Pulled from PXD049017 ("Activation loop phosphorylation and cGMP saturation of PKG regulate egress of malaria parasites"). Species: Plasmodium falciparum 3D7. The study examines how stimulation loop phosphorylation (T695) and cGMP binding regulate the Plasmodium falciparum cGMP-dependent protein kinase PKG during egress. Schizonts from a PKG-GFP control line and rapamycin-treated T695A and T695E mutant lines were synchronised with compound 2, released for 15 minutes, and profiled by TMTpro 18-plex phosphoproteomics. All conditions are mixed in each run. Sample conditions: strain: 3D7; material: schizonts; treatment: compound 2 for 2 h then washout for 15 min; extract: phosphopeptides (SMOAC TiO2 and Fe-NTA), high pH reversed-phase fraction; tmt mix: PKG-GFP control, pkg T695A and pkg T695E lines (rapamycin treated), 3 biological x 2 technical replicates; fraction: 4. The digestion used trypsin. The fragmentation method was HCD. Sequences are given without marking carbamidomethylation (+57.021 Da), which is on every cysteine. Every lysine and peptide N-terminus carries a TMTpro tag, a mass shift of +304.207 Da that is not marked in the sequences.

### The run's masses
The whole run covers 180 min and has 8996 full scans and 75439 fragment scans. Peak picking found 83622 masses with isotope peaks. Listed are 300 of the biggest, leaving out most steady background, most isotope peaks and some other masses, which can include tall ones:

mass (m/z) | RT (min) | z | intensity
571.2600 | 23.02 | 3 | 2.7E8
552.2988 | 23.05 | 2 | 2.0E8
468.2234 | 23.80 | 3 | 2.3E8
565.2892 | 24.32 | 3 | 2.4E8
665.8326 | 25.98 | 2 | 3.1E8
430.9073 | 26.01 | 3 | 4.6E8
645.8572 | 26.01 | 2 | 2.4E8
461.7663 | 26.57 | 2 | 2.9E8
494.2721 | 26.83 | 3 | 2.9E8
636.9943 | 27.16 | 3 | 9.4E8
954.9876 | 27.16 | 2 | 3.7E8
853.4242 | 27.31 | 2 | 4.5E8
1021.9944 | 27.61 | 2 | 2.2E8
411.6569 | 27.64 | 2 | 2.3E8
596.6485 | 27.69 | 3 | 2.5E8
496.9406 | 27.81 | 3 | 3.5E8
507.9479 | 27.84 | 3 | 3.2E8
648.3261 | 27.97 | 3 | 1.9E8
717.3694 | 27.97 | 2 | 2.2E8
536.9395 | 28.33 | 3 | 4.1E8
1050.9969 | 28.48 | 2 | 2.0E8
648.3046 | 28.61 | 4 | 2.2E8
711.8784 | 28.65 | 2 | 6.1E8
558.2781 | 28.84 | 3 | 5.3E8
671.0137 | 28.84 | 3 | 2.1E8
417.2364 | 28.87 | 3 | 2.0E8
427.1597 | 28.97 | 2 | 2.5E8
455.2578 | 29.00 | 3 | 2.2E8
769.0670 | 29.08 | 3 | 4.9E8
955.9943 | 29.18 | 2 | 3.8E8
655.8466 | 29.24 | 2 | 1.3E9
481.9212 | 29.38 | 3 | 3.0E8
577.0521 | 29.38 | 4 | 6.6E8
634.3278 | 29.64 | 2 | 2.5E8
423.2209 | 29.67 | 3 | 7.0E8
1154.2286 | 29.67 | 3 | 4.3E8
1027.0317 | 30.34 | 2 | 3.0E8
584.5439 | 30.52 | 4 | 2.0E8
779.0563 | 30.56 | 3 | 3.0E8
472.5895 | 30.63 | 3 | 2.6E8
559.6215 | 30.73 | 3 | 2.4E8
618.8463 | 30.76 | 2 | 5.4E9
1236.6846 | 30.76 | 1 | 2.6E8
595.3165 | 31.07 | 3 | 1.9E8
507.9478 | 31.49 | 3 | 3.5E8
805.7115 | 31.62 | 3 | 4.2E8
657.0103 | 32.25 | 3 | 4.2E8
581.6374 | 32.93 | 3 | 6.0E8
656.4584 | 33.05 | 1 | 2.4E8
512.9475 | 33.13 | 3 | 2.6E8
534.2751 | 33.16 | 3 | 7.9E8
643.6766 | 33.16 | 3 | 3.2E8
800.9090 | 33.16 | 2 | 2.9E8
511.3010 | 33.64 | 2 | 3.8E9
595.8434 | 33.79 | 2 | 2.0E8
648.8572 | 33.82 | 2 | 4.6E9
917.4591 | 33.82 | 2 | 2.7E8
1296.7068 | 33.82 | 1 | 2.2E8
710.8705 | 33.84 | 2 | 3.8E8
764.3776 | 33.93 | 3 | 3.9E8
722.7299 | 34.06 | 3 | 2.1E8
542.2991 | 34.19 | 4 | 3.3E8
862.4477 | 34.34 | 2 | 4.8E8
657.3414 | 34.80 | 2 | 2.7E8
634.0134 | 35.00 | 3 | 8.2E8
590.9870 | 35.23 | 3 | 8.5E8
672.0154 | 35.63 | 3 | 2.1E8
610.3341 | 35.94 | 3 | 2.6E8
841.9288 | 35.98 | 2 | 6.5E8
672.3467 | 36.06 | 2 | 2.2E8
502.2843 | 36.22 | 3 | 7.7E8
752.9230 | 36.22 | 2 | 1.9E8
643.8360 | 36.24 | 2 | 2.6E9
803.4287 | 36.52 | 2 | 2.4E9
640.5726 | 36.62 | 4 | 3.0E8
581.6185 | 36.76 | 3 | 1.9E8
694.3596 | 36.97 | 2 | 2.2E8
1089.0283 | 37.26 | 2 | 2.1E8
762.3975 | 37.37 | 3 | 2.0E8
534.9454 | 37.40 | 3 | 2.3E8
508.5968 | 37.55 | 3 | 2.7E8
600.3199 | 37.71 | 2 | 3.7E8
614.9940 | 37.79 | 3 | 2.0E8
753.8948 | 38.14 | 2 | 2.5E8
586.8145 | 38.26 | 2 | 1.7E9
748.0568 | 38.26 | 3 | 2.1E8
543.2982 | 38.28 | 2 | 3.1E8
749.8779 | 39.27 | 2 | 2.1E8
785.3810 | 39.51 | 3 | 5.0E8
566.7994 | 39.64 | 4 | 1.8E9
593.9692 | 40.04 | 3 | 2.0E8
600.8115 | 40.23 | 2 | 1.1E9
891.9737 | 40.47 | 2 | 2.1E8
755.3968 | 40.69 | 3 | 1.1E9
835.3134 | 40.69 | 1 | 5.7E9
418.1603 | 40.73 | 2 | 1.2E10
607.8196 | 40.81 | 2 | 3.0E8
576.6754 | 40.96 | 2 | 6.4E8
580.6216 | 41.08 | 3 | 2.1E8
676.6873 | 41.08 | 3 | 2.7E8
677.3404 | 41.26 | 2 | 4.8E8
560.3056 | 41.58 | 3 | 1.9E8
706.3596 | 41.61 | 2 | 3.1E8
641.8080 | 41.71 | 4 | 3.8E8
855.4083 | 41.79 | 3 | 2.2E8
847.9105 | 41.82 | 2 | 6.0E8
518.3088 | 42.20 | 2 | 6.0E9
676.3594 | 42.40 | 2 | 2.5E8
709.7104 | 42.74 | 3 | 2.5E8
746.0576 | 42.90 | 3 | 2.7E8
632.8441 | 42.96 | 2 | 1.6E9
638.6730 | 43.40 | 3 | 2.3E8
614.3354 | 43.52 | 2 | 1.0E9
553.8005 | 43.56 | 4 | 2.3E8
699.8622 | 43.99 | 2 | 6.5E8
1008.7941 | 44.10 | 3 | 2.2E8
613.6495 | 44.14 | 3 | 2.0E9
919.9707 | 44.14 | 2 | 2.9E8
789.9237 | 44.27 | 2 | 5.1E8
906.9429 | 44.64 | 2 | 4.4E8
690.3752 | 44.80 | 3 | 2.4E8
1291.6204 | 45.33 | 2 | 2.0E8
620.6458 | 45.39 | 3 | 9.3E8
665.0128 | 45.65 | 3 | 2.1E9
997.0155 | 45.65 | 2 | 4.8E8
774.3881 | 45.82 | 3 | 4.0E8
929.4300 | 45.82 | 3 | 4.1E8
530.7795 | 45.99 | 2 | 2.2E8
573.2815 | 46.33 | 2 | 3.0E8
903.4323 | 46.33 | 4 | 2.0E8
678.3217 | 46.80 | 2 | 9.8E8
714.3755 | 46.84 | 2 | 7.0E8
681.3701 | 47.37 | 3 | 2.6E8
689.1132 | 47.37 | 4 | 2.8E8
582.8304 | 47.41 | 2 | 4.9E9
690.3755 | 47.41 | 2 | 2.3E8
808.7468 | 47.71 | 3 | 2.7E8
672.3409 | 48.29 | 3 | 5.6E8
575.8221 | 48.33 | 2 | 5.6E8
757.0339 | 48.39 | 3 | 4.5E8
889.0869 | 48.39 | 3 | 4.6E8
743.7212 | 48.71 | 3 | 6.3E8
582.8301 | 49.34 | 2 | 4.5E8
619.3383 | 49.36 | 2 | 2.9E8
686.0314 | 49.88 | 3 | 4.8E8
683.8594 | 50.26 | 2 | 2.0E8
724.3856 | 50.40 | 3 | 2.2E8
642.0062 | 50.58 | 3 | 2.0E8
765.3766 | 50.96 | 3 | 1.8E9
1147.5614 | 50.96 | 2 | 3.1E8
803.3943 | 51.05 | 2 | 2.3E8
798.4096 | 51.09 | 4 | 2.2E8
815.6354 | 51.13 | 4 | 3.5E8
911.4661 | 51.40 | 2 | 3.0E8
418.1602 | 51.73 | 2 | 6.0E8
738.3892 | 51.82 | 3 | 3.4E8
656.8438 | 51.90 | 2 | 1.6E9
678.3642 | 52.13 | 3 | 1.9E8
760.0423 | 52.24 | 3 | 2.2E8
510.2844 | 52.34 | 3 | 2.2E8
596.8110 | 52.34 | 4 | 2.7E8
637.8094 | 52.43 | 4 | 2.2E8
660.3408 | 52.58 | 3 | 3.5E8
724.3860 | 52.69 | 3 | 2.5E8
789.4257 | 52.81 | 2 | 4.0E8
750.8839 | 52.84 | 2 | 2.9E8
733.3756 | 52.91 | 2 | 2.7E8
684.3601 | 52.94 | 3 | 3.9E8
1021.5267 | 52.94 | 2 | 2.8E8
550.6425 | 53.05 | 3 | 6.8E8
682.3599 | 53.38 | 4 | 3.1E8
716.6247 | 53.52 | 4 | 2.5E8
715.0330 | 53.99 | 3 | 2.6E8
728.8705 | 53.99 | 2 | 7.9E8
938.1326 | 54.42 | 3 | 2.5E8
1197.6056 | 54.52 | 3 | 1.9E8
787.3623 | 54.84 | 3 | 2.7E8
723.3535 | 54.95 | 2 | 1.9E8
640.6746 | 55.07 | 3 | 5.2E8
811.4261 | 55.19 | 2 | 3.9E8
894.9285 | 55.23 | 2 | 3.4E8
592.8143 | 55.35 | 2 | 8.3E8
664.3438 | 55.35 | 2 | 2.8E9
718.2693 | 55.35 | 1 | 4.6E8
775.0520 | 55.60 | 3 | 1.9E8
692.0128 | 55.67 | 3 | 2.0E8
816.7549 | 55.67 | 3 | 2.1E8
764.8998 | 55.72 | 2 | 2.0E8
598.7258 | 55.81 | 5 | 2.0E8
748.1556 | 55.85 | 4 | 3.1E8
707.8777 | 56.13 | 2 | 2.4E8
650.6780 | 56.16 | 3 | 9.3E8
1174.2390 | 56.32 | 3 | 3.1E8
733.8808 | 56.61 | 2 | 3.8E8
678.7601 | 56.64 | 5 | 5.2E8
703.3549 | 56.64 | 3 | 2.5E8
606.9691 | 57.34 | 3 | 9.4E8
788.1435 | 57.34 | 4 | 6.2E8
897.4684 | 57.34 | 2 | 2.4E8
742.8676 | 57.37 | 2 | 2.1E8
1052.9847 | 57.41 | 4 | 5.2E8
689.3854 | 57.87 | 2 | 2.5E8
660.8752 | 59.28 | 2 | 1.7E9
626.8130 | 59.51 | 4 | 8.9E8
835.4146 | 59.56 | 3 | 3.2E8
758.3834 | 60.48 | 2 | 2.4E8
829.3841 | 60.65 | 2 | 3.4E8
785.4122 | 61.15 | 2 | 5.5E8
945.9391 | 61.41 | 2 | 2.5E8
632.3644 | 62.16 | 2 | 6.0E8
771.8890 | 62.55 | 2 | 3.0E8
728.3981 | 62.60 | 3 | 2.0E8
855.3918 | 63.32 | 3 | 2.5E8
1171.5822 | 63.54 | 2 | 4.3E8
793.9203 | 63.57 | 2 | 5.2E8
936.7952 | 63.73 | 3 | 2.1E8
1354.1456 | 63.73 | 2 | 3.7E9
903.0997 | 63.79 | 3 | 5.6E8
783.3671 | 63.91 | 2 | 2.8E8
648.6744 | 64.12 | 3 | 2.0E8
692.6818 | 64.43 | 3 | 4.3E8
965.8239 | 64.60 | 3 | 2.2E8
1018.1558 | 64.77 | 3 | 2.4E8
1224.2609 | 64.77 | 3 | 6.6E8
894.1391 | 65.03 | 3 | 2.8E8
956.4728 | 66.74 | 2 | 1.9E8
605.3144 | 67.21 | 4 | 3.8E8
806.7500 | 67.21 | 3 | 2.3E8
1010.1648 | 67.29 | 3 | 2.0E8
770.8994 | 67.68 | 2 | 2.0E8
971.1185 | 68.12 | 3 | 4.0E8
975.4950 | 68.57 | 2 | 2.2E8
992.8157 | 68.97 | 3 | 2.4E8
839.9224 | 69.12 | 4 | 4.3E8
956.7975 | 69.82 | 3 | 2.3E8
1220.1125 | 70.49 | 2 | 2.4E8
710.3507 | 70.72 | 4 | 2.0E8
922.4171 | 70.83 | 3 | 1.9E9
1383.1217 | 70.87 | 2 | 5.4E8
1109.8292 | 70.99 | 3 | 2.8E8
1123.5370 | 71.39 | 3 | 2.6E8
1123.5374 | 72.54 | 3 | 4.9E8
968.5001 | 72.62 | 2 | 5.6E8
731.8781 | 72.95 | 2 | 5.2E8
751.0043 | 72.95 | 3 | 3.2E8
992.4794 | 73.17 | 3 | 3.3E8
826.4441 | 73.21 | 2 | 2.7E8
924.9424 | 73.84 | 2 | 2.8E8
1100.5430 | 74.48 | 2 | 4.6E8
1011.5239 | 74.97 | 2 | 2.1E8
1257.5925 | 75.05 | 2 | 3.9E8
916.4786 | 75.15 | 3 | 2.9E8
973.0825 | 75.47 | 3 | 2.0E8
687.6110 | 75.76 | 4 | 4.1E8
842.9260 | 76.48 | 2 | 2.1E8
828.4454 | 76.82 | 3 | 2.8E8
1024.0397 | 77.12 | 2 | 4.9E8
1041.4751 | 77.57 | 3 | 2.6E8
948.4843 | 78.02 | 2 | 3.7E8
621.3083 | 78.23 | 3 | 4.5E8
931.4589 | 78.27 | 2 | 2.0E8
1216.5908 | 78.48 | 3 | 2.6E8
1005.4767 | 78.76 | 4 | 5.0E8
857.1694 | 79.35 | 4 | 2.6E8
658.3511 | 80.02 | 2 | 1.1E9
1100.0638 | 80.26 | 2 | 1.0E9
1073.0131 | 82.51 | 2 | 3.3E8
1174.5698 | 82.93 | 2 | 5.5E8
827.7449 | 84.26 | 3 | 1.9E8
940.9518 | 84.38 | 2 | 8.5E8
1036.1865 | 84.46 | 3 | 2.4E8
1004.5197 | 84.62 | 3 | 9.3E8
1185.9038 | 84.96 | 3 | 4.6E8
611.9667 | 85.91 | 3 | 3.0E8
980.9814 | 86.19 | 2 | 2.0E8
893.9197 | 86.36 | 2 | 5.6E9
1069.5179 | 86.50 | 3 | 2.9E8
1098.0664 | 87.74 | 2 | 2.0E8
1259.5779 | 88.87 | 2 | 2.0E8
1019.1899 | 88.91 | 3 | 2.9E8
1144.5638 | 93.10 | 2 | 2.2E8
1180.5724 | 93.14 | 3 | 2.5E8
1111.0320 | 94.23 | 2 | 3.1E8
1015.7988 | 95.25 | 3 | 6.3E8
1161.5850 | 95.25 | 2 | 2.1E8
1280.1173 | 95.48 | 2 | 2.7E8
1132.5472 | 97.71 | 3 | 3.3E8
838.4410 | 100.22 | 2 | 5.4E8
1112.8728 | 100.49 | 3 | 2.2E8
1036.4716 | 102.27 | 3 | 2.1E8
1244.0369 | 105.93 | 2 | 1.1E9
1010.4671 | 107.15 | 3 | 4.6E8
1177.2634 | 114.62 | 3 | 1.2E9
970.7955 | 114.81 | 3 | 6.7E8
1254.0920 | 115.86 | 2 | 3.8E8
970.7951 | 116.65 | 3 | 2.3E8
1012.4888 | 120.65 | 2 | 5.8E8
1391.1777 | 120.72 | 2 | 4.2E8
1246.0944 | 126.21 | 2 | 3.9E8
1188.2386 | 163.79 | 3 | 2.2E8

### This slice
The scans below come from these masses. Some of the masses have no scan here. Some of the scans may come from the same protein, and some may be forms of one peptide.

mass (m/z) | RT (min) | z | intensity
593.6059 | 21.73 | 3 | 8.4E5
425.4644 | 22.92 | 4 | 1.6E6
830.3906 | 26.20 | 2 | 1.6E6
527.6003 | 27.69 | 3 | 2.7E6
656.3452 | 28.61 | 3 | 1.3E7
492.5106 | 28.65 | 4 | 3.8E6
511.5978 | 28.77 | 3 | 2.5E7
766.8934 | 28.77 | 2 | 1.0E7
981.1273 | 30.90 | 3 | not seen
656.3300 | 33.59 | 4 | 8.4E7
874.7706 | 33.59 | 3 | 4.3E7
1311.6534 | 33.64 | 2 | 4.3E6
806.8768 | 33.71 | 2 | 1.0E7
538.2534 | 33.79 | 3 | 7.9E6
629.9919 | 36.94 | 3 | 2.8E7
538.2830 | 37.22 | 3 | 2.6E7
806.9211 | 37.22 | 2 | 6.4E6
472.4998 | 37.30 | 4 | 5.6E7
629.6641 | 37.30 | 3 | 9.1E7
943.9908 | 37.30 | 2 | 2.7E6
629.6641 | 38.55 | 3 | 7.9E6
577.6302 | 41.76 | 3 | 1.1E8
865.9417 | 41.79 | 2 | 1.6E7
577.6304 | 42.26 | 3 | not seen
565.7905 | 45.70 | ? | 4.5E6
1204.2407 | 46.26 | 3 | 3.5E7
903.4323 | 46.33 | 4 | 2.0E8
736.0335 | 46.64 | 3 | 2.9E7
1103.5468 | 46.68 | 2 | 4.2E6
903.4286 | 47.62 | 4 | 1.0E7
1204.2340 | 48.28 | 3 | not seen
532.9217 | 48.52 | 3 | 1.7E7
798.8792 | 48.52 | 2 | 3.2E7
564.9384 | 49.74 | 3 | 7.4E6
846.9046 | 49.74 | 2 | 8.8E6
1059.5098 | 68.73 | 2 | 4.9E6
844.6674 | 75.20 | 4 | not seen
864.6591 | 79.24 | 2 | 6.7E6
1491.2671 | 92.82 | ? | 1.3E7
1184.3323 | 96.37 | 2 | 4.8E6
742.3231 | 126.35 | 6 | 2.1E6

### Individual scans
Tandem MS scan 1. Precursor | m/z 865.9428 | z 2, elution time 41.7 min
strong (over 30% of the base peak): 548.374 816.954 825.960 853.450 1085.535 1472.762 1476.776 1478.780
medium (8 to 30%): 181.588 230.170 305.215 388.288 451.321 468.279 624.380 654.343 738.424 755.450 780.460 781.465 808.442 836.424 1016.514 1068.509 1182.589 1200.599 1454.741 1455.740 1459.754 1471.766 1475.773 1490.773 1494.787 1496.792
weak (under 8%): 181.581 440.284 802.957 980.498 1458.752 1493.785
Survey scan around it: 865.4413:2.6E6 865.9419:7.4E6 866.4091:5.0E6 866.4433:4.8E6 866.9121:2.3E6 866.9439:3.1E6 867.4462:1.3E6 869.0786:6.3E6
Peak assignments: 305.215 is intact tag; 440.284 is a1; 451.321 is y1; 468.279 is b1; 548.374 is y2; 624.380 is b2; 738.424 is b3; 780.460 is y4-H3PO4; 816.954 is precursor-H3PO4²⁺; 836.424 is b4-NH3; 853.450 is b4; 1016.514 is b5; 1085.535 is b6-H3PO4; 1182.589 is b7-H3PO4
Proposed peptides:
1. YRNDYS[+79.9663]PK, probability 99%

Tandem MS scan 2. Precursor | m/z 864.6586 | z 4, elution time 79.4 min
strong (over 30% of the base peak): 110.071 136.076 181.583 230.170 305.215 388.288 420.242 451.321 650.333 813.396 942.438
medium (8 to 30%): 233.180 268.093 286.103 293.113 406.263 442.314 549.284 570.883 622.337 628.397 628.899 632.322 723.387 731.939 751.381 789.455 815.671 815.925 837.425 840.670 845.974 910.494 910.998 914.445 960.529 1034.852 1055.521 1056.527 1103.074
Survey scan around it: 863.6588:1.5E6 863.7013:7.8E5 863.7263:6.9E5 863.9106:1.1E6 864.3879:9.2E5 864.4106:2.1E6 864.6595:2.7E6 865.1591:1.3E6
Peak assignments: 110.071 is imm. H; 136.076 is imm. Y; 293.113 is int. YE; 305.215 is intact tag; 420.242 is b1; 442.314 is y2²⁺; 451.321 is y1; 549.284 is b2; 570.883 is y5²⁺; 622.337 is a3; 628.397 is y6²⁺; 628.899 is y6²⁺ 13C; 632.322 is b3-H2O; 650.333 is b3; 813.396 is b4; 845.974 is y10-H3PO4²⁺; 910.494 is y11-H3PO4²⁺; 910.998 is y11-H3PO4²⁺ 13C; 914.445 is a5; 942.438 is b5; 1055.521 is b6; 1056.527 is b6 13C
Proposed peptides:
1. DETYEIDS[+79.9663]TVENDS[+79.9663]HDGSLKK selected as M+1, probability 70%
2. DETYEIDST[+79.9663]VENDS[+79.9663]HDGSLKK selected as M+1, probability 25%
Too few site-determining ions to place the modification firmly.

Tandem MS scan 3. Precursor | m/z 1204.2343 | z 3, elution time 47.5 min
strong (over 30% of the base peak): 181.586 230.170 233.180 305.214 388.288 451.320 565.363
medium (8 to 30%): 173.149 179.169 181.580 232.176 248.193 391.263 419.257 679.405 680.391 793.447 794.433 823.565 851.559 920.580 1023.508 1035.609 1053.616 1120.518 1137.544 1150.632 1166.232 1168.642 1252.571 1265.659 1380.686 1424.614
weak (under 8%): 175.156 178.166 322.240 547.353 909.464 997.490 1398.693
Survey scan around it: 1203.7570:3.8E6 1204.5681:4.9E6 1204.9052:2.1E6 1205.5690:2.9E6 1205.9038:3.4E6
Peak assignments: 305.214 is intact tag; 391.263 is a1; 419.257 is b1; 451.320 is y1; 547.353 is y2-H2O; 565.363 is y2; 679.405 is y3; 793.447 is y4; 823.565 is a2; 851.559 is b2; 920.580 is b3-H3PO4; 1035.609 is b4-H3PO4; 1150.632 is b5-H3PO4; 1265.659 is b6-H3PO4; 1380.686 is b7-H3PO4
Proposed peptides:
1. NKS[+79.9663]DDDDNYKGDDNNDNNNK, probability 95%

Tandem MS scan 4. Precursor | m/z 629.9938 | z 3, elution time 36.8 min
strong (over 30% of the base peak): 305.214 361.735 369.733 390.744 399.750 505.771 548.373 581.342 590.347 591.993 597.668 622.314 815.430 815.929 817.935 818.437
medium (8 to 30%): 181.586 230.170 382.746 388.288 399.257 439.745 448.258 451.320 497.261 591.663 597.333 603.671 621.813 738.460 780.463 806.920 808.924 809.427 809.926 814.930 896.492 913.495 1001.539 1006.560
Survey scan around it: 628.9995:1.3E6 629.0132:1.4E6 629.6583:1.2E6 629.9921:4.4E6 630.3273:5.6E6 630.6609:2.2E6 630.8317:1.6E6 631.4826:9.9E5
Peak assignments: 305.214 is intact tag; 390.744 is b3²⁺; 439.745 is b4-NH3²⁺; 448.258 is b4²⁺; 451.320 is y1; 497.261 is b5-NH3²⁺; 505.771 is b5²⁺; 548.373 is y2; 597.333 is precursor-H3PO4³⁺
Proposed peptides:
1. RYRN[+0.9840]DY[+79.9663]SPK, probability 25%

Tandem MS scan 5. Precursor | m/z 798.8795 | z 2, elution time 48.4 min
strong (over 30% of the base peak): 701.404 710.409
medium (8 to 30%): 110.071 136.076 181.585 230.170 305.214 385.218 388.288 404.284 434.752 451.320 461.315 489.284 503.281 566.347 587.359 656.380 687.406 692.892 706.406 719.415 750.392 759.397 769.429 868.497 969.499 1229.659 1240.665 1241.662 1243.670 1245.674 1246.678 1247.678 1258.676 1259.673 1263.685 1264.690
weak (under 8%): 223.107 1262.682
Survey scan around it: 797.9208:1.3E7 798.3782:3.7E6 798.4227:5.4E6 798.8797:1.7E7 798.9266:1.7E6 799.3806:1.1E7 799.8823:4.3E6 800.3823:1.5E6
Peak assignments: 136.076 is imm. Y; 305.214 is intact tag; 451.320 is y1; 461.315 is b1; 587.359 is b3-H3PO4
Proposed peptides:
1. RGS[+79.9663]SY[+79.9663]MK, probability 40%
2. RGS[+79.9663]S[+79.9663]YMK, probability 25%
3. RGSS[+79.9663]Y[+79.9663]MK, probability 25%
Too few site-determining ions to place the modification firmly.

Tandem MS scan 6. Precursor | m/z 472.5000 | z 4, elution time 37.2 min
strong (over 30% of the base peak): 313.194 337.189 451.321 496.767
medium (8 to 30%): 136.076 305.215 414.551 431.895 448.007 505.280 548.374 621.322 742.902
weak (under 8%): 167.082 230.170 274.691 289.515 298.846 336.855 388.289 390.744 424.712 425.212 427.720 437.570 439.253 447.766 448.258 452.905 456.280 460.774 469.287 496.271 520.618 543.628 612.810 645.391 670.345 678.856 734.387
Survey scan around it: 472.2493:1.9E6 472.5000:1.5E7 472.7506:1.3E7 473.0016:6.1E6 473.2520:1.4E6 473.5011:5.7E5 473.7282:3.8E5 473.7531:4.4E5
Peak assignments: 136.076 is imm. Y; 274.691 is y2²⁺; 298.846 is b4³⁺; 305.215 is intact tag; 337.189 is b5³⁺; 390.744 is b3²⁺; 439.253 is b4-NH3²⁺; 447.766 is b4²⁺; 448.007 is precursor-H3PO4⁴⁺; 448.258 is precursor-H3PO4⁴⁺ 13C; 451.321 is y1; 496.271 is b5-H2O²⁺; 496.767 is b5-NH3²⁺; 505.280 is b5²⁺; 548.374 is y2; 621.322 is b7-H3PO4²⁺
Proposed peptides:
1. RYRNDYS[+79.9663]PK, probability 95%

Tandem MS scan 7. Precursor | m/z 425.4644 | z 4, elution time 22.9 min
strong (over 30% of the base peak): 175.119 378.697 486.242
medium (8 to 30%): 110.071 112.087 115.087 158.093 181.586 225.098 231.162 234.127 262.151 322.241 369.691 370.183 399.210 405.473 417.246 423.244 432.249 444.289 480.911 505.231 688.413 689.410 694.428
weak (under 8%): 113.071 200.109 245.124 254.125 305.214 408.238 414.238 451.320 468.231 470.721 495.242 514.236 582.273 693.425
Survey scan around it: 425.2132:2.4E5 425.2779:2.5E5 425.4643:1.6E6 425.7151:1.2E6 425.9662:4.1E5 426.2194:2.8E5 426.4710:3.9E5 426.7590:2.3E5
Peak assignments: 110.071 is imm. H; 112.087 is imm. R-NH3; 158.093 is y1-NH3; 175.119 is y1; 200.109 is y3²⁺; 231.162 is b1²⁺; 245.124 is y2-NH3; 262.151 is y2; 305.214 is intact tag; 369.691 is y6-H3PO4²⁺; 399.210 is y3; 423.244 is b5-H2O²⁺; 432.249 is b5²⁺; 468.231 is y4-H3PO4; 470.721 is y8-H3PO4²⁺; 514.236 is y9-H3PO4²⁺
Proposed peptides:
1. RLSSDNRS[+79.9663]HSR, probability 65%
2. RLSS[+79.9663]DNRSHSR, probability 25%
Too few site-determining ions to place the modification firmly.

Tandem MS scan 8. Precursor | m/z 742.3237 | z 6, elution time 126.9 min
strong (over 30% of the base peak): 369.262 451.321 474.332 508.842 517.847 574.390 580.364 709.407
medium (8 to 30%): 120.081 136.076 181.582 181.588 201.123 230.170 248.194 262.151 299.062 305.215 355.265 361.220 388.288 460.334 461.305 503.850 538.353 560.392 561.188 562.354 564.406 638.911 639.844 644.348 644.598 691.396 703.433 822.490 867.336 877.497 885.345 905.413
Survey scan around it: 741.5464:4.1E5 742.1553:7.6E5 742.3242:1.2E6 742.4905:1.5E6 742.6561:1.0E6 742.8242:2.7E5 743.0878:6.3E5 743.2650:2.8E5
Peak assignments: nothing assigned
Proposed peptides: none found

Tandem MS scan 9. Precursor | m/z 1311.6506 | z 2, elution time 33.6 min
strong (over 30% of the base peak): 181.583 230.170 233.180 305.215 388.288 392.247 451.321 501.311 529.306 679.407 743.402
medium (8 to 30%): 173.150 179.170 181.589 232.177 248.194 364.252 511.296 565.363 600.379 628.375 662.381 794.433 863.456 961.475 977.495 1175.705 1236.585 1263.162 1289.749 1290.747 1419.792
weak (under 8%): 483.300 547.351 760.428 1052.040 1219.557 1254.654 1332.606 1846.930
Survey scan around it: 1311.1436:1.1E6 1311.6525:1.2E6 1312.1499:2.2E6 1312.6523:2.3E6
Peak assignments: 305.215 is intact tag; 364.252 is a1; 392.247 is b1; 451.321 is y1; 501.311 is a2; 511.296 is b2-H2O; 529.306 is b2; 547.351 is y2-H2O; 565.363 is y2; 600.379 is a3; 628.375 is b3; 662.381 is y3-NH3; 679.407 is y3; 743.402 is b4; 794.433 is y4; 863.456 is y5-H3PO4; 977.495 is y6-H3PO4; 1175.705 is b5; 1289.749 is b6; 1290.747 is b6 13C
Proposed peptides:
1. SHVDKNEENS[+79.9663]DNNK, probability 99%

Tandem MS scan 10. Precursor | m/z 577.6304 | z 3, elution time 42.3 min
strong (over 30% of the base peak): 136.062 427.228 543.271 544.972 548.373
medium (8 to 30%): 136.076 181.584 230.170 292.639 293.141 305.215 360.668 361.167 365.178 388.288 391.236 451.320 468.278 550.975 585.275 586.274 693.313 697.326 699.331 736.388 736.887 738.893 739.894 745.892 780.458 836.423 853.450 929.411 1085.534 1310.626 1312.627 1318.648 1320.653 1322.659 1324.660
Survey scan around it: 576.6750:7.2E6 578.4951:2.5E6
The same neutral mass as scan 1, in a different charge state. Shared peaks include scan 1's b1, b4, y1 and y2.
Peak assignments: 136.076 is imm. Y; 305.215 is intact tag; 427.228 is b4²⁺; 451.320 is y1; 468.278 is b1; 543.271 is b6-H3PO4²⁺; 544.972 is precursor-H3PO4³⁺; 548.373 is y2; 780.458 is y4-H3PO4; 836.423 is b4-NH3; 853.450 is b4; 1085.534 is b6-H3PO4
Proposed peptides:
1. YRNDYS[+79.9663]PK, probability 99%

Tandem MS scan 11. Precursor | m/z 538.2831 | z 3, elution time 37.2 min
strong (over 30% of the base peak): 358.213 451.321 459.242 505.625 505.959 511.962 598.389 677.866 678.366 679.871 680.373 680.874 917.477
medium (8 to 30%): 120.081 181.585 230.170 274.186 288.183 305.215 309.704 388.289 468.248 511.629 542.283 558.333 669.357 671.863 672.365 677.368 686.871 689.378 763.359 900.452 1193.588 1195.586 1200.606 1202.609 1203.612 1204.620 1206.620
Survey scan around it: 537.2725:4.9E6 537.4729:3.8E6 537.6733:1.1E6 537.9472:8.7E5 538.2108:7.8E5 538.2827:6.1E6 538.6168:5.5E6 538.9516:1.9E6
Peak assignments: 120.081 is imm. F; 288.183 is b2²⁺; 305.215 is intact tag; 358.213 is b4-H3PO4²⁺; 451.321 is y1; 459.242 is b6-H3PO4²⁺; 505.625 is precursor-H3PO4³⁺; 558.333 is b2-NH3; 598.389 is y2; 917.477 is b6-H3PO4
Proposed peptides:
1. RNAS[+79.9663]SDFK, probability 95%

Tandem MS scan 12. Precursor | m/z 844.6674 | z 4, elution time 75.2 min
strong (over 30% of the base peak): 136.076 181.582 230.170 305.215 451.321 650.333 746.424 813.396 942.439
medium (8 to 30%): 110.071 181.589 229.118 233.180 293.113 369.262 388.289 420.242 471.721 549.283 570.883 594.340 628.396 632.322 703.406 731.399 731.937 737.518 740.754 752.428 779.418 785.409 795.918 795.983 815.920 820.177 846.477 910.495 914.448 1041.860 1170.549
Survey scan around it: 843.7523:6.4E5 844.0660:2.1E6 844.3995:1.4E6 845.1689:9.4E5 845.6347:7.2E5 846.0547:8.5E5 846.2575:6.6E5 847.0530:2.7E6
Peak assignments: 110.071 is imm. H; 136.076 is imm. Y; 229.118 is int. ID; 293.113 is int. YE; 305.215 is intact tag; 420.242 is b1; 451.321 is y1; 549.283 is b2; 570.883 is y5²⁺; 628.396 is y6²⁺; 632.322 is b3-H2O; 650.333 is b3; 813.396 is b4; 910.495 is y11-H3PO4²⁺; 914.448 is a5; 942.439 is b5; 1170.549 is b7
Proposed peptides:
1. DETYEIDSTVENDS[+79.9663]HDGSLKK selected as M+1, probability 85%
2. DETYEIDS[+79.9663]TVENDSHDGSLKK selected as M+1, probability 5%
Too few site-determining ions to place the modification firmly.

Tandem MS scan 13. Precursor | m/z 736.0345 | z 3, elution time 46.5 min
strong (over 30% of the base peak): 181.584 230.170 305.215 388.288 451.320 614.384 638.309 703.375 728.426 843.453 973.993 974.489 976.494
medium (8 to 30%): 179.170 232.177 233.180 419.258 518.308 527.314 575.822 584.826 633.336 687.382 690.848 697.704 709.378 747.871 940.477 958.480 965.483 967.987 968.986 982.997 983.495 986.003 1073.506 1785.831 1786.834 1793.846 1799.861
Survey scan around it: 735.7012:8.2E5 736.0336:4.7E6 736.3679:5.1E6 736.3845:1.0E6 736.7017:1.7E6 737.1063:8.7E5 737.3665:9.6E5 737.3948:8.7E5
Peak assignments: 305.215 is intact tag; 419.258 is b1; 451.320 is y1; 518.308 is b4-H3PO4²⁺; 575.822 is b5-H3PO4²⁺; 614.384 is y2; 633.336 is b6-H3PO4²⁺; 690.848 is b7-H3PO4²⁺; 703.375 is precursor-H3PO4³⁺; 728.426 is y3; 747.871 is b8-H3PO4²⁺; 843.453 is y4; 940.477 is y5-H2O; 958.480 is y5; 1073.506 is y6
Proposed peptides:
1. NKS[+79.9663]DDDDNYK, probability 99%

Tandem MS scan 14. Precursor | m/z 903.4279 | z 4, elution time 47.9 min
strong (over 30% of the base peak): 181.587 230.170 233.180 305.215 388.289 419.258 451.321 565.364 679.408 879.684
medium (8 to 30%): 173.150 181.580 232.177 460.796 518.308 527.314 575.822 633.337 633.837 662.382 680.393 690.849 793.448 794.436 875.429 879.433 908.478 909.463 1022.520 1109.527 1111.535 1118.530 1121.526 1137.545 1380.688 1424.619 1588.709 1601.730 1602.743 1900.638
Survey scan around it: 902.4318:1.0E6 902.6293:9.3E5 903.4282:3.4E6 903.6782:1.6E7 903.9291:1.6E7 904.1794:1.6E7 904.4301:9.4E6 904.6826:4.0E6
Same neutral mass as scan 3, in a different charge state and at about the same time. Recurring here: that scan's b1, y1, y2, y3 and y4.
Peak assignments: 305.215 is intact tag; 419.258 is b1; 451.321 is y1; 460.796 is b3-H3PO4²⁺; 518.308 is b4-H3PO4²⁺; 565.364 is y2; 575.822 is b5-H3PO4²⁺; 633.337 is b6-H3PO4²⁺; 633.837 is b6-H3PO4²⁺ 13C; 662.382 is y3-NH3; 679.408 is y3; 690.849 is b7-H3PO4²⁺; 793.448 is y4; 908.478 is y5; 1022.520 is y6; 1380.688 is b7-H3PO4
Proposed peptides:
1. NKS[+79.9663]DDDDNYKGDDNNDNNNK, probability 99%

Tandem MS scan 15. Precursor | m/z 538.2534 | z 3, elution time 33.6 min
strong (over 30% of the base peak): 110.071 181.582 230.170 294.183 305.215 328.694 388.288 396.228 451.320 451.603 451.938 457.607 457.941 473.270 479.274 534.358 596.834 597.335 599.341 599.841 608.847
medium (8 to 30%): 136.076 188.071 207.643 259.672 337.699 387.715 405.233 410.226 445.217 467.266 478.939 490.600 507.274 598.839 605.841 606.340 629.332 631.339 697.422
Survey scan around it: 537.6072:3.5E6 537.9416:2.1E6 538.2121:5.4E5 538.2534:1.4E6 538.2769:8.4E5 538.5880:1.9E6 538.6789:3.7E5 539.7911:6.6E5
Peak assignments: 136.076 is imm. Y; 259.672 is b2²⁺; 294.183 is b3-H3PO4²⁺; 305.215 is intact tag; 337.699 is b4-H3PO4²⁺; 451.320 is y1; 534.358 is y2-CH4SO
Proposed peptides:
1. RGS[+79.9663]SY[+79.9663]M[+15.9949]K, probability 80%
2. RGS[+79.9663]S[+79.9663]YM[+15.9949]K, probability 10%
3. RGSS[+79.9663]Y[+79.9663]M[+15.9949]K, probability 10%
Too few site-determining ions to place the modification firmly.

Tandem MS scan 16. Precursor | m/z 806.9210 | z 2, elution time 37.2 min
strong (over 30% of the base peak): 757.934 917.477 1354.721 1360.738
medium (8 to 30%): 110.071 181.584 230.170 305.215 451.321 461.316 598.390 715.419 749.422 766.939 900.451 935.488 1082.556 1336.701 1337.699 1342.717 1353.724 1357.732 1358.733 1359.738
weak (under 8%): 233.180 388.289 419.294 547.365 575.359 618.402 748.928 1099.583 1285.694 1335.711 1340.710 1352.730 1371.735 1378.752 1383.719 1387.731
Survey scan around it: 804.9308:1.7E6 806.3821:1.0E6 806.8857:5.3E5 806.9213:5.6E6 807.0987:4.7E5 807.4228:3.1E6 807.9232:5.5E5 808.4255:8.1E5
Peak assignments: 305.215 is intact tag; 451.321 is y1; 461.316 is b1; 547.365 is a2; 575.359 is b2; 598.390 is y2; 618.402 is a3; 715.419 is b4-H3PO4; 757.934 is precursor-H3PO4²⁺; 917.477 is b6-H3PO4
Proposed peptides:
1. RNAS[+79.9663]SDFK, probability 55%
2. RNASS[+79.9663]DFK, probability 45%
Too few site-determining ions to place the modification firmly.

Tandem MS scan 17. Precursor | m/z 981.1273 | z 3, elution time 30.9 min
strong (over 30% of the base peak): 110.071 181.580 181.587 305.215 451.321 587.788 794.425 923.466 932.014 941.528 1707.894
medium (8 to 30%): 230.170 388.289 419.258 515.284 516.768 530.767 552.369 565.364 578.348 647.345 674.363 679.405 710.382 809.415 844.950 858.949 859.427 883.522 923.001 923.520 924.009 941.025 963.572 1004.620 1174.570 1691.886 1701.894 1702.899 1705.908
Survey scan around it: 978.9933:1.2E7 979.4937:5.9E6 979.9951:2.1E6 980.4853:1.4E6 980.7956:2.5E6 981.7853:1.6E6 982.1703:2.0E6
Peak assignments: 110.071 is imm. H; 305.215 is intact tag; 451.321 is y1; 530.767 is b7²⁺; 565.364 is y2; 578.348 is b3; 587.788 is b8²⁺; 794.425 is b5; 923.466 is b6; 1174.570 is b8
Proposed peptides:
1. SSVTDEHNINQCNNNDDNNK selected as M+1, probability 85%

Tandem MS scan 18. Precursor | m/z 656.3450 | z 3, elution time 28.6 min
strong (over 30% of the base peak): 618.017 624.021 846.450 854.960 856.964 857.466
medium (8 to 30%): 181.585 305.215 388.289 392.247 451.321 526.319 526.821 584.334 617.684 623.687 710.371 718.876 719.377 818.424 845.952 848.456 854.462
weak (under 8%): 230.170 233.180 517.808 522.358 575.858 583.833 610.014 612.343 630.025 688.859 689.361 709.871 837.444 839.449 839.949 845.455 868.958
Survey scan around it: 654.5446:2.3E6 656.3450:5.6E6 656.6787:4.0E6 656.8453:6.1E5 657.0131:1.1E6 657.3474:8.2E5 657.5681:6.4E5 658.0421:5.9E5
Peak assignments: 305.215 is intact tag; 392.247 is b1; 451.321 is y1; 517.808 is y6-NH3²⁺; 526.319 is y6²⁺; 526.821 is y6²⁺ 13C; 583.833 is y7²⁺; 584.334 is y7²⁺ 13C; 623.687 is precursor-H3PO4³⁺; 709.871 is b10-H3PO4²⁺; 818.424 is b5-H3PO4
Proposed peptides:
1. SLS[+79.9663]EDRSNSRK, probability 85%
2. S[+79.9663]LSEDRSNSRK, probability 5%
Too few site-determining ions to place the modification firmly.

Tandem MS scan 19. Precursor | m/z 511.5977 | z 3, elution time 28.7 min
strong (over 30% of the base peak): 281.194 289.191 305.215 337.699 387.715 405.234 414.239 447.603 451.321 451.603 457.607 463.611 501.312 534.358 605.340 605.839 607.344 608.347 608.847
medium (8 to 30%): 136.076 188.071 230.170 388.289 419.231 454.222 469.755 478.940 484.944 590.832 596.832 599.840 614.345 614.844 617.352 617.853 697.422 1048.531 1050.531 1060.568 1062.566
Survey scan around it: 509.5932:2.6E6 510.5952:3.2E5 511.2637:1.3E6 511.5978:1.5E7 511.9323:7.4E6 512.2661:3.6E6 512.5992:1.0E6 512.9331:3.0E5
Peak assignments: 136.076 is imm. Y; 305.215 is intact tag; 337.699 is b4-H3PO4²⁺; 419.231 is b5-H3PO4²⁺; 451.321 is y1; 478.940 is precursor-H3PO4³⁺; 501.312 is b2-NH3; 534.358 is y2-CH4SO; 697.422 is y3-CH4SO
Proposed peptides:
1. RGSS[+79.9663]YM[+15.9949]K, probability 70%
2. RGS[+79.9663]SYM[+15.9949]K, probability 20%
Too few site-determining ions to place the modification firmly.

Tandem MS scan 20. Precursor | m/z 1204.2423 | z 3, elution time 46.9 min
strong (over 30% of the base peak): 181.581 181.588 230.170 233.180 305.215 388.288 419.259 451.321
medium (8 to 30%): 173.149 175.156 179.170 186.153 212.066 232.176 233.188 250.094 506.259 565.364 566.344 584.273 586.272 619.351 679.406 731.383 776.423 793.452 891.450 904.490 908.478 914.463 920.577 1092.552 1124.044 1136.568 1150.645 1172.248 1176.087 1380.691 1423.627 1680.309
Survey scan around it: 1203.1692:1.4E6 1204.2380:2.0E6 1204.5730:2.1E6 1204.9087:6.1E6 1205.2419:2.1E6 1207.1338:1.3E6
The same neutral mass as scan 14, at another charge. Shared peaks include scan 14's b1, y1, y2, y3, y4 and y5.
Peak assignments: 305.215 is intact tag; 419.259 is b1; 451.321 is y1; 565.364 is y2; 679.406 is y3; 776.423 is y4-NH3; 793.452 is y4; 891.450 is y5-NH3; 908.478 is y5; 920.577 is b3-H3PO4; 1136.568 is y7; 1150.645 is b5-H3PO4; 1380.691 is b7-H3PO4
Proposed peptides:
1. NKS[+79.9663]DDDDNYKGDDNNDNNNK, probability 98%

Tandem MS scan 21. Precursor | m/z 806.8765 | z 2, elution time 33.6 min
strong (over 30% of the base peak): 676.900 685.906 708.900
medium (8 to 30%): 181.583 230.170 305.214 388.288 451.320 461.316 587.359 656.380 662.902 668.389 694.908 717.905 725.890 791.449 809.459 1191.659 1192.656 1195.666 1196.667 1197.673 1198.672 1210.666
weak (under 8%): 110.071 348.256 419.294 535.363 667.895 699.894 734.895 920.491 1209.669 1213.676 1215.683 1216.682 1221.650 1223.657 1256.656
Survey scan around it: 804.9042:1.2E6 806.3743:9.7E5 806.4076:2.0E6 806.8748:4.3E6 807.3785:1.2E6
Peak assignments: 305.214 is intact tag; 451.320 is y1; 461.316 is b1; 587.359 is b3-H3PO4
Proposed peptides:
1. RGS[+79.9663]SY[+79.9663]M[+15.9949]K, probability 35%
2. RGS[+79.9663]S[+79.9663]YM[+15.9949]K, probability 30%
3. RGSS[+79.9663]Y[+79.9663]M[+15.9949]K, probability 20%
Too few site-determining ions to place the modification firmly.

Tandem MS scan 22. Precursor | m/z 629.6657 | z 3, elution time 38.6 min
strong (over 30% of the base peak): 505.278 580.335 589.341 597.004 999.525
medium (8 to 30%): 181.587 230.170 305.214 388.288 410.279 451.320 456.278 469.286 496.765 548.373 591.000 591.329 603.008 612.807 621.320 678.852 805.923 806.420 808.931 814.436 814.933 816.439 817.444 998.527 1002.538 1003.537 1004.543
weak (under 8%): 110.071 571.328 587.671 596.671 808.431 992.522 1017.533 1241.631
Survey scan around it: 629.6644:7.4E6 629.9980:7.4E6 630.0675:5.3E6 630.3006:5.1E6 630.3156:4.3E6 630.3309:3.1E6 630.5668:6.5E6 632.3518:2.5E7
Same neutral mass as scan 6, in a different charge state. Shared peaks include that scan's b5²⁺, y1 and y2.
Peak assignments: 305.214 is intact tag; 451.320 is y1; 496.765 is b5-NH3²⁺; 505.278 is b5²⁺; 548.373 is y2; 597.004 is precursor-H3PO4³⁺; 621.320 is b7-H3PO4²⁺; 992.522 is b5-NH3; 1241.631 is b7-H3PO4
Proposed peptides:
1. RYRNDYS[+79.9663]PK, probability 90%

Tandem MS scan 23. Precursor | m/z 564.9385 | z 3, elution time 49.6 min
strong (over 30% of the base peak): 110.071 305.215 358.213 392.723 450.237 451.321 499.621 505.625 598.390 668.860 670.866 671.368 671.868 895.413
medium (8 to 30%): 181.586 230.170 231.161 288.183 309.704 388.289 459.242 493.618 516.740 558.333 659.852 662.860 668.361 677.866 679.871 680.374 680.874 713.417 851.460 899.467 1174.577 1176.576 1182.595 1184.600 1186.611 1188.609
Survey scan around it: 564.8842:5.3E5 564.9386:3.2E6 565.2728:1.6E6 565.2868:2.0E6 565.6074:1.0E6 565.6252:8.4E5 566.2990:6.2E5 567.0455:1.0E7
Against scan 11, this peptide measures about 79.97 Da heavier. Shared peaks include scan 11's b2²⁺, y1 and y2.
Peak assignments: 231.161 is b1²⁺; 288.183 is b2²⁺; 305.215 is intact tag; 358.213 is b4-H3PO4²⁺; 451.321 is y1; 558.333 is b2-NH3; 598.390 is y2; 713.417 is y3
Proposed peptides:
1. RNAS[+79.9663]S[+79.9663]DFK, probability 99%

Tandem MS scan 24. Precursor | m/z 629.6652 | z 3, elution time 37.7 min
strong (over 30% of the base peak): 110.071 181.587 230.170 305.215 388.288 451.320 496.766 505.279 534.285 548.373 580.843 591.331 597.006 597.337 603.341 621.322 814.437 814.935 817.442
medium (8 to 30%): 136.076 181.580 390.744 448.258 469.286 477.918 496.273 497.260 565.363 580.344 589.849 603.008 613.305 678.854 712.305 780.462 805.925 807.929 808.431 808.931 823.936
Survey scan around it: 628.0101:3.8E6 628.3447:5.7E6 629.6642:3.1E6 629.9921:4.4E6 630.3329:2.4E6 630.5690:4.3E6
The same precursor as scan 22. Recurring here: that scan's b5²⁺, y1 and y2.
Peak assignments: 136.076 is imm. Y; 305.215 is intact tag; 390.744 is b3²⁺; 451.320 is y1; 496.273 is b5-H2O²⁺; 496.766 is b5-NH3²⁺; 505.279 is b5²⁺; 548.373 is y2; 597.006 is precursor-H3PO4³⁺; 597.337 is precursor-H3PO4³⁺ 13C; 621.322 is b7-H3PO4²⁺; 780.462 is y4-H3PO4
Proposed peptides:
1. RYRNDYS[+79.9663]PK, probability 99%

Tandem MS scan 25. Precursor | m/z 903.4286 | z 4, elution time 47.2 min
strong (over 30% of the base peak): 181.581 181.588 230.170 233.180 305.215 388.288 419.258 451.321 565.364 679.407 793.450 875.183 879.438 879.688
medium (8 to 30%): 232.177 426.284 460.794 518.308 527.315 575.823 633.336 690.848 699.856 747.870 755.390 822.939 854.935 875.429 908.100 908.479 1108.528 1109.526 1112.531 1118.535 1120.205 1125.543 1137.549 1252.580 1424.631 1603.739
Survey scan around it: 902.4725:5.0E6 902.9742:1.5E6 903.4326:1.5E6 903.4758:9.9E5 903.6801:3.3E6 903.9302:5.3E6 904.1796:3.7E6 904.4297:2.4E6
Same precursor as scan 14. The peaks in common include scan 14's b1, y1, y2, y3, y4 and y5.
Peak assignments: 305.215 is intact tag; 419.258 is b1; 426.284 is b2²⁺; 451.321 is y1; 460.794 is b3-H3PO4²⁺; 518.308 is b4-H3PO4²⁺; 565.364 is y2; 575.823 is b5-H3PO4²⁺; 633.336 is b6-H3PO4²⁺; 679.407 is y3; 690.848 is b7-H3PO4²⁺; 747.870 is b8-H3PO4²⁺; 793.450 is y4; 908.479 is y5
Proposed peptides:
1. NKS[+79.9663]DDDDNYKGDDNNDNNNK, probability 99%

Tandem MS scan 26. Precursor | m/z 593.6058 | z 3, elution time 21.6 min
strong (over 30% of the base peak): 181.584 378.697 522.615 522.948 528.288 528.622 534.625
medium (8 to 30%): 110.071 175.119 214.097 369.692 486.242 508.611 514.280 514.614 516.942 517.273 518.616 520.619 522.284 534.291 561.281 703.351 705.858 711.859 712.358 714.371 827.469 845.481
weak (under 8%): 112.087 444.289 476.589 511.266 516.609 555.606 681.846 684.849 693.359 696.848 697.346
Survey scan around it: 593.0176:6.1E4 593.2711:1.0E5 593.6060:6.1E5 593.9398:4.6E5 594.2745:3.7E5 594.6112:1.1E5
Peak assignments: 110.071 is imm. H; 112.087 is imm. R-NH3; 175.119 is y1; 369.692 is y6-H3PO4²⁺; 845.481 is b5-H3PO4
Proposed peptides:
1. RLSS[+79.9663]DNRSHS[+79.9663]R, probability 15%
2. RLS[+79.9663]SDNRSHS[+79.9663]R, probability 10%
3. RLSS[+79.9663]DNRS[+79.9663]HSR, probability 10%
4. RLS[+79.9663]SDNRS[+79.9663]HSR, probability 10%
Too few site-determining ions to place the modification firmly.

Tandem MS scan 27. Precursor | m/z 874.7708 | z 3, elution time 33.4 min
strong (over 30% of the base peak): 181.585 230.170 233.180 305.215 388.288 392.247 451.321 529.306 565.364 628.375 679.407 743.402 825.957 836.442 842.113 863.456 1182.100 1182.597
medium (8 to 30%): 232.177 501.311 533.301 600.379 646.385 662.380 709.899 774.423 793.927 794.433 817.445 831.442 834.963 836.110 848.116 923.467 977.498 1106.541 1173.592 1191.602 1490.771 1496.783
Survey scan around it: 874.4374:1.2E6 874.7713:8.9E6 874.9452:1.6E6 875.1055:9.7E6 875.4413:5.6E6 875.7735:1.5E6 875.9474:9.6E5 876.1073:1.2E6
The same neutral mass as scan 9, at another charge and at about the same time. The peaks in common include that scan's b1, b2, b3, b4, y1, y2, y3 and y4.
Peak assignments: 305.215 is intact tag; 392.247 is b1; 451.321 is y1; 501.311 is a2; 529.306 is b2; 565.364 is y2; 600.379 is a3; 628.375 is b3; 662.380 is y3-NH3; 679.407 is y3; 709.899 is b7²⁺; 743.402 is b4; 774.423 is b8²⁺; 794.433 is y4; 831.442 is b9²⁺; 842.113 is precursor-H3PO4³⁺; 863.456 is y5-H3PO4; 923.467 is b11-H3PO4²⁺; 977.498 is y6-H3PO4; 1106.541 is y7-H3PO4
Proposed peptides:
1. SHVDKNEENS[+79.9663]DNNK, probability 99%

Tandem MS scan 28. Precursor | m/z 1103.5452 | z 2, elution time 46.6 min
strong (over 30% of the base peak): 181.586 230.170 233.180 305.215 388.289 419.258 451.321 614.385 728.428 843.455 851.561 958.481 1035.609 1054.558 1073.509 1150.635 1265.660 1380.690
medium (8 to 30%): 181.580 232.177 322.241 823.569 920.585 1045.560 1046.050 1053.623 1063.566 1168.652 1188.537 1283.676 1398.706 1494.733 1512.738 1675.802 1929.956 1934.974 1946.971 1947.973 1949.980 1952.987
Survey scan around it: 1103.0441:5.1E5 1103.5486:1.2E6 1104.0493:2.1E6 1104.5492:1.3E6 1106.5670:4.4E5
The same neutral mass as scan 13, at another charge and at about the same time. The peaks in common include that scan's b1, y1, y2, y3, y4, y5 and y6.
Peak assignments: 305.215 is intact tag; 419.258 is b1; 451.321 is y1; 614.385 is y2; 728.428 is y3; 823.569 is a2; 843.455 is y4; 851.561 is b2; 920.585 is b3-H3PO4; 958.481 is y5; 1035.609 is b4-H3PO4; 1054.558 is precursor-H3PO4²⁺; 1073.509 is y6; 1150.635 is b5-H3PO4; 1188.537 is y7; 1265.660 is b6-H3PO4; 1380.690 is b7-H3PO4; 1494.733 is b8-H3PO4
Proposed peptides:
1. NKS[+79.9663]DDDDNYK, probability 99%

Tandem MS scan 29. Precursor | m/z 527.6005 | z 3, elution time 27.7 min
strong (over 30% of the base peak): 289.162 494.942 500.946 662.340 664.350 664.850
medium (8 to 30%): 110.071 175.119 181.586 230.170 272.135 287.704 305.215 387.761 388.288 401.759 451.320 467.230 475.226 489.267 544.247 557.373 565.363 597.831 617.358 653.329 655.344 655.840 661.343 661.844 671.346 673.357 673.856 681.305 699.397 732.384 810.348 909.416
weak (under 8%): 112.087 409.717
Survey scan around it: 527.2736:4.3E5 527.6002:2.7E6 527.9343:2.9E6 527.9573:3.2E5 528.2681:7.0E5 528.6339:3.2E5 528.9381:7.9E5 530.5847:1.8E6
Peak assignments: 110.071 is imm. H; 112.087 is imm. R-NH3; 175.119 is y1; 272.135 is y2-NH3; 287.704 is b2²⁺; 289.162 is y2; 305.215 is intact tag; 401.759 is b4²⁺; 475.226 is y4; 494.942 is precursor-H3PO4³⁺; 544.247 is y5-H3PO4; 557.373 is b2-NH3; 597.831 is b8-H3PO4²⁺; 681.305 is y6-H3PO4; 810.348 is y7-H3PO4; 909.416 is y8-H3PO4
Proposed peptides:
1. LRVEHS[+79.9663]GENR, probability 99%

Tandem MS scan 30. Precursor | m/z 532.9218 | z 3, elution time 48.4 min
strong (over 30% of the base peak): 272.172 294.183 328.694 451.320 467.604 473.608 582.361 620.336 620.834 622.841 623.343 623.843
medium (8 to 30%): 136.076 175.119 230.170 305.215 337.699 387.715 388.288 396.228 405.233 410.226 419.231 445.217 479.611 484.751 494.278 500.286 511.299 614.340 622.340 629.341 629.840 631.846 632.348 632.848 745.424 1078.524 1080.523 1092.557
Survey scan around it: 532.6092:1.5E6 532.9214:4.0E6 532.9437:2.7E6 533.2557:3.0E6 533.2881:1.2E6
Peak assignments: 136.076 is imm. Y; 294.183 is b3-H3PO4²⁺; 305.215 is intact tag; 451.320 is y1; 582.361 is y2; 745.424 is y3
Proposed peptides:
1. RGS[+79.9663]S[+79.9663]YMK, probability 65%
2. RGS[+79.9663]SY[+79.9663]MK, probability 35%
Too few site-determining ions to place the modification firmly.

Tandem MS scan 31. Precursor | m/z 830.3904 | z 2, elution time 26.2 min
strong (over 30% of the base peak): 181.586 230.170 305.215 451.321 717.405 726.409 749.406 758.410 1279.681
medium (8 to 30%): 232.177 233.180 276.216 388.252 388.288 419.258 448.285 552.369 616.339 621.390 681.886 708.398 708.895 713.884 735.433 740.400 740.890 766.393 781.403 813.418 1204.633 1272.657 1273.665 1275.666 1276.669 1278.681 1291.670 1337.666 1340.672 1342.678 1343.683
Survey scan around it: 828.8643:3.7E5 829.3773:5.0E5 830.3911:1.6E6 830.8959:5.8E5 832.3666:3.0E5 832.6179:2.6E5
Peak assignments: 305.215 is intact tag; 451.321 is y1; 552.369 is y2; 616.339 is b3-CH4SO; 621.390 is y3-H3PO4; 735.433 is y4-H3PO4; 781.403 is precursor-H3PO4²⁺
Proposed peptides:
1. M[+15.9949]NNM[+15.9949]NS[+79.9663]TK, probability 85%

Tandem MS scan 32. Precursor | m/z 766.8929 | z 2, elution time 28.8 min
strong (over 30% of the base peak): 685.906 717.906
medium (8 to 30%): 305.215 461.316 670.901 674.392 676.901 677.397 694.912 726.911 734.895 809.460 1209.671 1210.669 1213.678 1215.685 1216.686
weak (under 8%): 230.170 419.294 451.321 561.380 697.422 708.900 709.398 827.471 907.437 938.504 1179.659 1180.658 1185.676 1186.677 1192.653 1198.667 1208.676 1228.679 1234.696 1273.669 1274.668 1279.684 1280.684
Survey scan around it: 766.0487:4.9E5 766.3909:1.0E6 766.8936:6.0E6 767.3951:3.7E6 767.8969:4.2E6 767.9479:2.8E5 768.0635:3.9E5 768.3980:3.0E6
Peak assignments: 305.215 is intact tag; 451.321 is y1; 461.316 is b1; 674.392 is b4-H3PO4; 697.422 is y3-CH4SO; 717.906 is precursor-H3PO4²⁺; 734.895 is precursor-CH4SO²⁺
Proposed peptides:
1. RGSS[+79.9663]YM[+15.9949]K, probability 50%
2. RGS[+79.9663]SYM[+15.9949]K, probability 25%
3. RGSSY[+79.9663]M[+15.9949]K, probability 15%
Too few site-determining ions to place the modification firmly.

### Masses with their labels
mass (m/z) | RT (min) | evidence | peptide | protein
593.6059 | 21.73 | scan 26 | RLSS[+79.9663]DNRSHS[+79.9663]R (only a guess) | Serine/arginine-rich splicing factor 4 (Q8IJI0), if the peptide is right
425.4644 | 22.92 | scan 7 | RLSSDNRS[+79.9663]HSR (site uncertain) | Serine/arginine-rich splicing factor 4 (Q8IJI0)
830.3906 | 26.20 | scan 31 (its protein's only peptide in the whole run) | M[+15.9949]NNM[+15.9949]NS[+79.9663]TK | DEAD/DEAH box helicase, putative (Q8IL78) (rests on one peptide)
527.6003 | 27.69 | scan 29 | LRVEHS[+79.9663]GENR | Serine/arginine-rich splicing factor 4 (Q8IJI0)
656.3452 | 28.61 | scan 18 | SLS[+79.9663]EDRSNSRK (site uncertain) | Serine/arginine-rich splicing factor 4 (Q8IJI0)
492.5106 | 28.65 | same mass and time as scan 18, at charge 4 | SLS[+79.9663]EDRSNSRK (site uncertain) | Serine/arginine-rich splicing factor 4 (Q8IJI0)
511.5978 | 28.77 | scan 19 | RGSS[+79.9663]YM[+15.9949]K (site uncertain) | Serine/arginine-rich splicing factor 4 (Q8IJI0)
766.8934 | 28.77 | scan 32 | RGSS[+79.9663]YM[+15.9949]K (site uncertain) | Serine/arginine-rich splicing factor 4 (Q8IJI0)
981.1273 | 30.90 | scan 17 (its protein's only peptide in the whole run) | SSVTDEHNINQCNNNDDNNK selected as M+1 | DEAD/DEAH box helicase, putative (Q8IL78) (rests on one peptide)
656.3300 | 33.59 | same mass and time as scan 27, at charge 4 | SHVDKNEENS[+79.9663]DNNK | Pre-mRNA-processing-splicing factor 8, putative (Q8I1X5)
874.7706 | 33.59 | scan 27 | SHVDKNEENS[+79.9663]DNNK | Pre-mRNA-processing-splicing factor 8, putative (Q8I1X5)
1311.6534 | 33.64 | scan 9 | SHVDKNEENS[+79.9663]DNNK | Pre-mRNA-processing-splicing factor 8, putative (Q8I1X5)
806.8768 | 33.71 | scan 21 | RGS[+79.9663]SY[+79.9663]M[+15.9949]K (site uncertain) | Serine/arginine-rich splicing factor 4 (Q8IJI0)
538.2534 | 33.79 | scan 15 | RGS[+79.9663]SY[+79.9663]M[+15.9949]K (site uncertain) | Serine/arginine-rich splicing factor 4 (Q8IJI0)
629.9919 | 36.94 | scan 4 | RYRN[+0.9840]DY[+79.9663]SPK (only a guess) | Serine/arginine-rich splicing factor 4 (Q8IJI0), if the peptide is right
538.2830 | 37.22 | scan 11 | RNAS[+79.9663]SDFK | Serine/arginine-rich splicing factor 4 (Q8IJI0)
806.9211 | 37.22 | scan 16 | RNAS[+79.9663]SDFK (site uncertain) | Serine/arginine-rich splicing factor 4 (Q8IJI0)
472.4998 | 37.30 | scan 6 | RYRNDYS[+79.9663]PK | Serine/arginine-rich splicing factor 4 (Q8IJI0)
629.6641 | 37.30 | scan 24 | RYRNDYS[+79.9663]PK | Serine/arginine-rich splicing factor 4 (Q8IJI0)
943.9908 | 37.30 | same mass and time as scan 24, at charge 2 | RYRNDYS[+79.9663]PK | Serine/arginine-rich splicing factor 4 (Q8IJI0)
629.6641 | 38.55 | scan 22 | RYRNDYS[+79.9663]PK | Serine/arginine-rich splicing factor 4 (Q8IJI0)
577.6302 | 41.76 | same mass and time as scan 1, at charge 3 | YRNDYS[+79.9663]PK | Serine/arginine-rich splicing factor 4 (Q8IJI0)
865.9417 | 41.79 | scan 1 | YRNDYS[+79.9663]PK | Serine/arginine-rich splicing factor 4 (Q8IJI0)
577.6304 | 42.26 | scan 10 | YRNDYS[+79.9663]PK | Serine/arginine-rich splicing factor 4 (Q8IJI0)
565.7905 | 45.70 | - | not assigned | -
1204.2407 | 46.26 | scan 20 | NKS[+79.9663]DDDDNYKGDDNNDNNNK | Pre-mRNA-processing-splicing factor 8, putative (Q8I1X5)
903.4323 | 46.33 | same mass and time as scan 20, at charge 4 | NKS[+79.9663]DDDDNYKGDDNNDNNNK | Pre-mRNA-processing-splicing factor 8, putative (Q8I1X5)
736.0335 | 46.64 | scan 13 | NKS[+79.9663]DDDDNYK | Pre-mRNA-processing-splicing factor 8, putative (Q8I1X5)
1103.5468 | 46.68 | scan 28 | NKS[+79.9663]DDDDNYK | Pre-mRNA-processing-splicing factor 8, putative (Q8I1X5)
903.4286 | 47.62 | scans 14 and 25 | NKS[+79.9663]DDDDNYKGDDNNDNNNK | Pre-mRNA-processing-splicing factor 8, putative (Q8I1X5)
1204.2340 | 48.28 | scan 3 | NKS[+79.9663]DDDDNYKGDDNNDNNNK | Pre-mRNA-processing-splicing factor 8, putative (Q8I1X5)
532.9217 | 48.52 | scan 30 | RGS[+79.9663]S[+79.9663]YMK (site uncertain) | Serine/arginine-rich splicing factor 4 (Q8IJI0)
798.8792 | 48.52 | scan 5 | RGS[+79.9663]SY[+79.9663]MK (site uncertain) | Serine/arginine-rich splicing factor 4 (Q8IJI0)
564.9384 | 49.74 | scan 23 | RNAS[+79.9663]S[+79.9663]DFK | Serine/arginine-rich splicing factor 4 (Q8IJI0)
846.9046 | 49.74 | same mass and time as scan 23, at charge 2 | RNAS[+79.9663]S[+79.9663]DFK | Serine/arginine-rich splicing factor 4 (Q8IJI0)
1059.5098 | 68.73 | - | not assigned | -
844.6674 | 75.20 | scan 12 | DETYEIDSTVENDS[+79.9663]HDGSLKK selected as M+1 (site uncertain) | Pre-mRNA-processing-splicing factor 8, putative (Q8I1X5)
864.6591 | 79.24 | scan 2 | DETYEIDS[+79.9663]TVENDS[+79.9663]HDGSLKK selected as M+1 (site uncertain) | Pre-mRNA-processing-splicing factor 8, putative (Q8I1X5)
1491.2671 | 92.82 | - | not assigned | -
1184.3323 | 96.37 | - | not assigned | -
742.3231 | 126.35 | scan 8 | not assigned | -

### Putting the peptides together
- Scans 1, 5, 6, 7, 10, 11, 15, 16, 18, 19, 21, 22, 23, 24, 29, 30 and 32: 7 peptides of Serine/arginine-rich splicing factor 4 (PF3D7_1022400, Q8IJI0). These scans cover residues 81-90, 184-199, 330-340 and 354-372 of its 538 residues. Scans 4 and 26 may belong here too.
- Scans 2, 3, 9, 12, 13, 14, 20, 25, 27 and 28: 4 peptides of Pre-mRNA-processing-splicing factor 8, putative (PF3D7_0405400, Q8I1X5). These scans cover residues 844-864, 886-905 and 1806-1819 of its 3136 residues.
- Scans 17 and 31: 2 peptides of DEAD/DEAH box helicase, putative (PF3D7_1439100, Q8IL78). These scans cover residues 1706-1725 and 2061-2068 of its 2472 residues.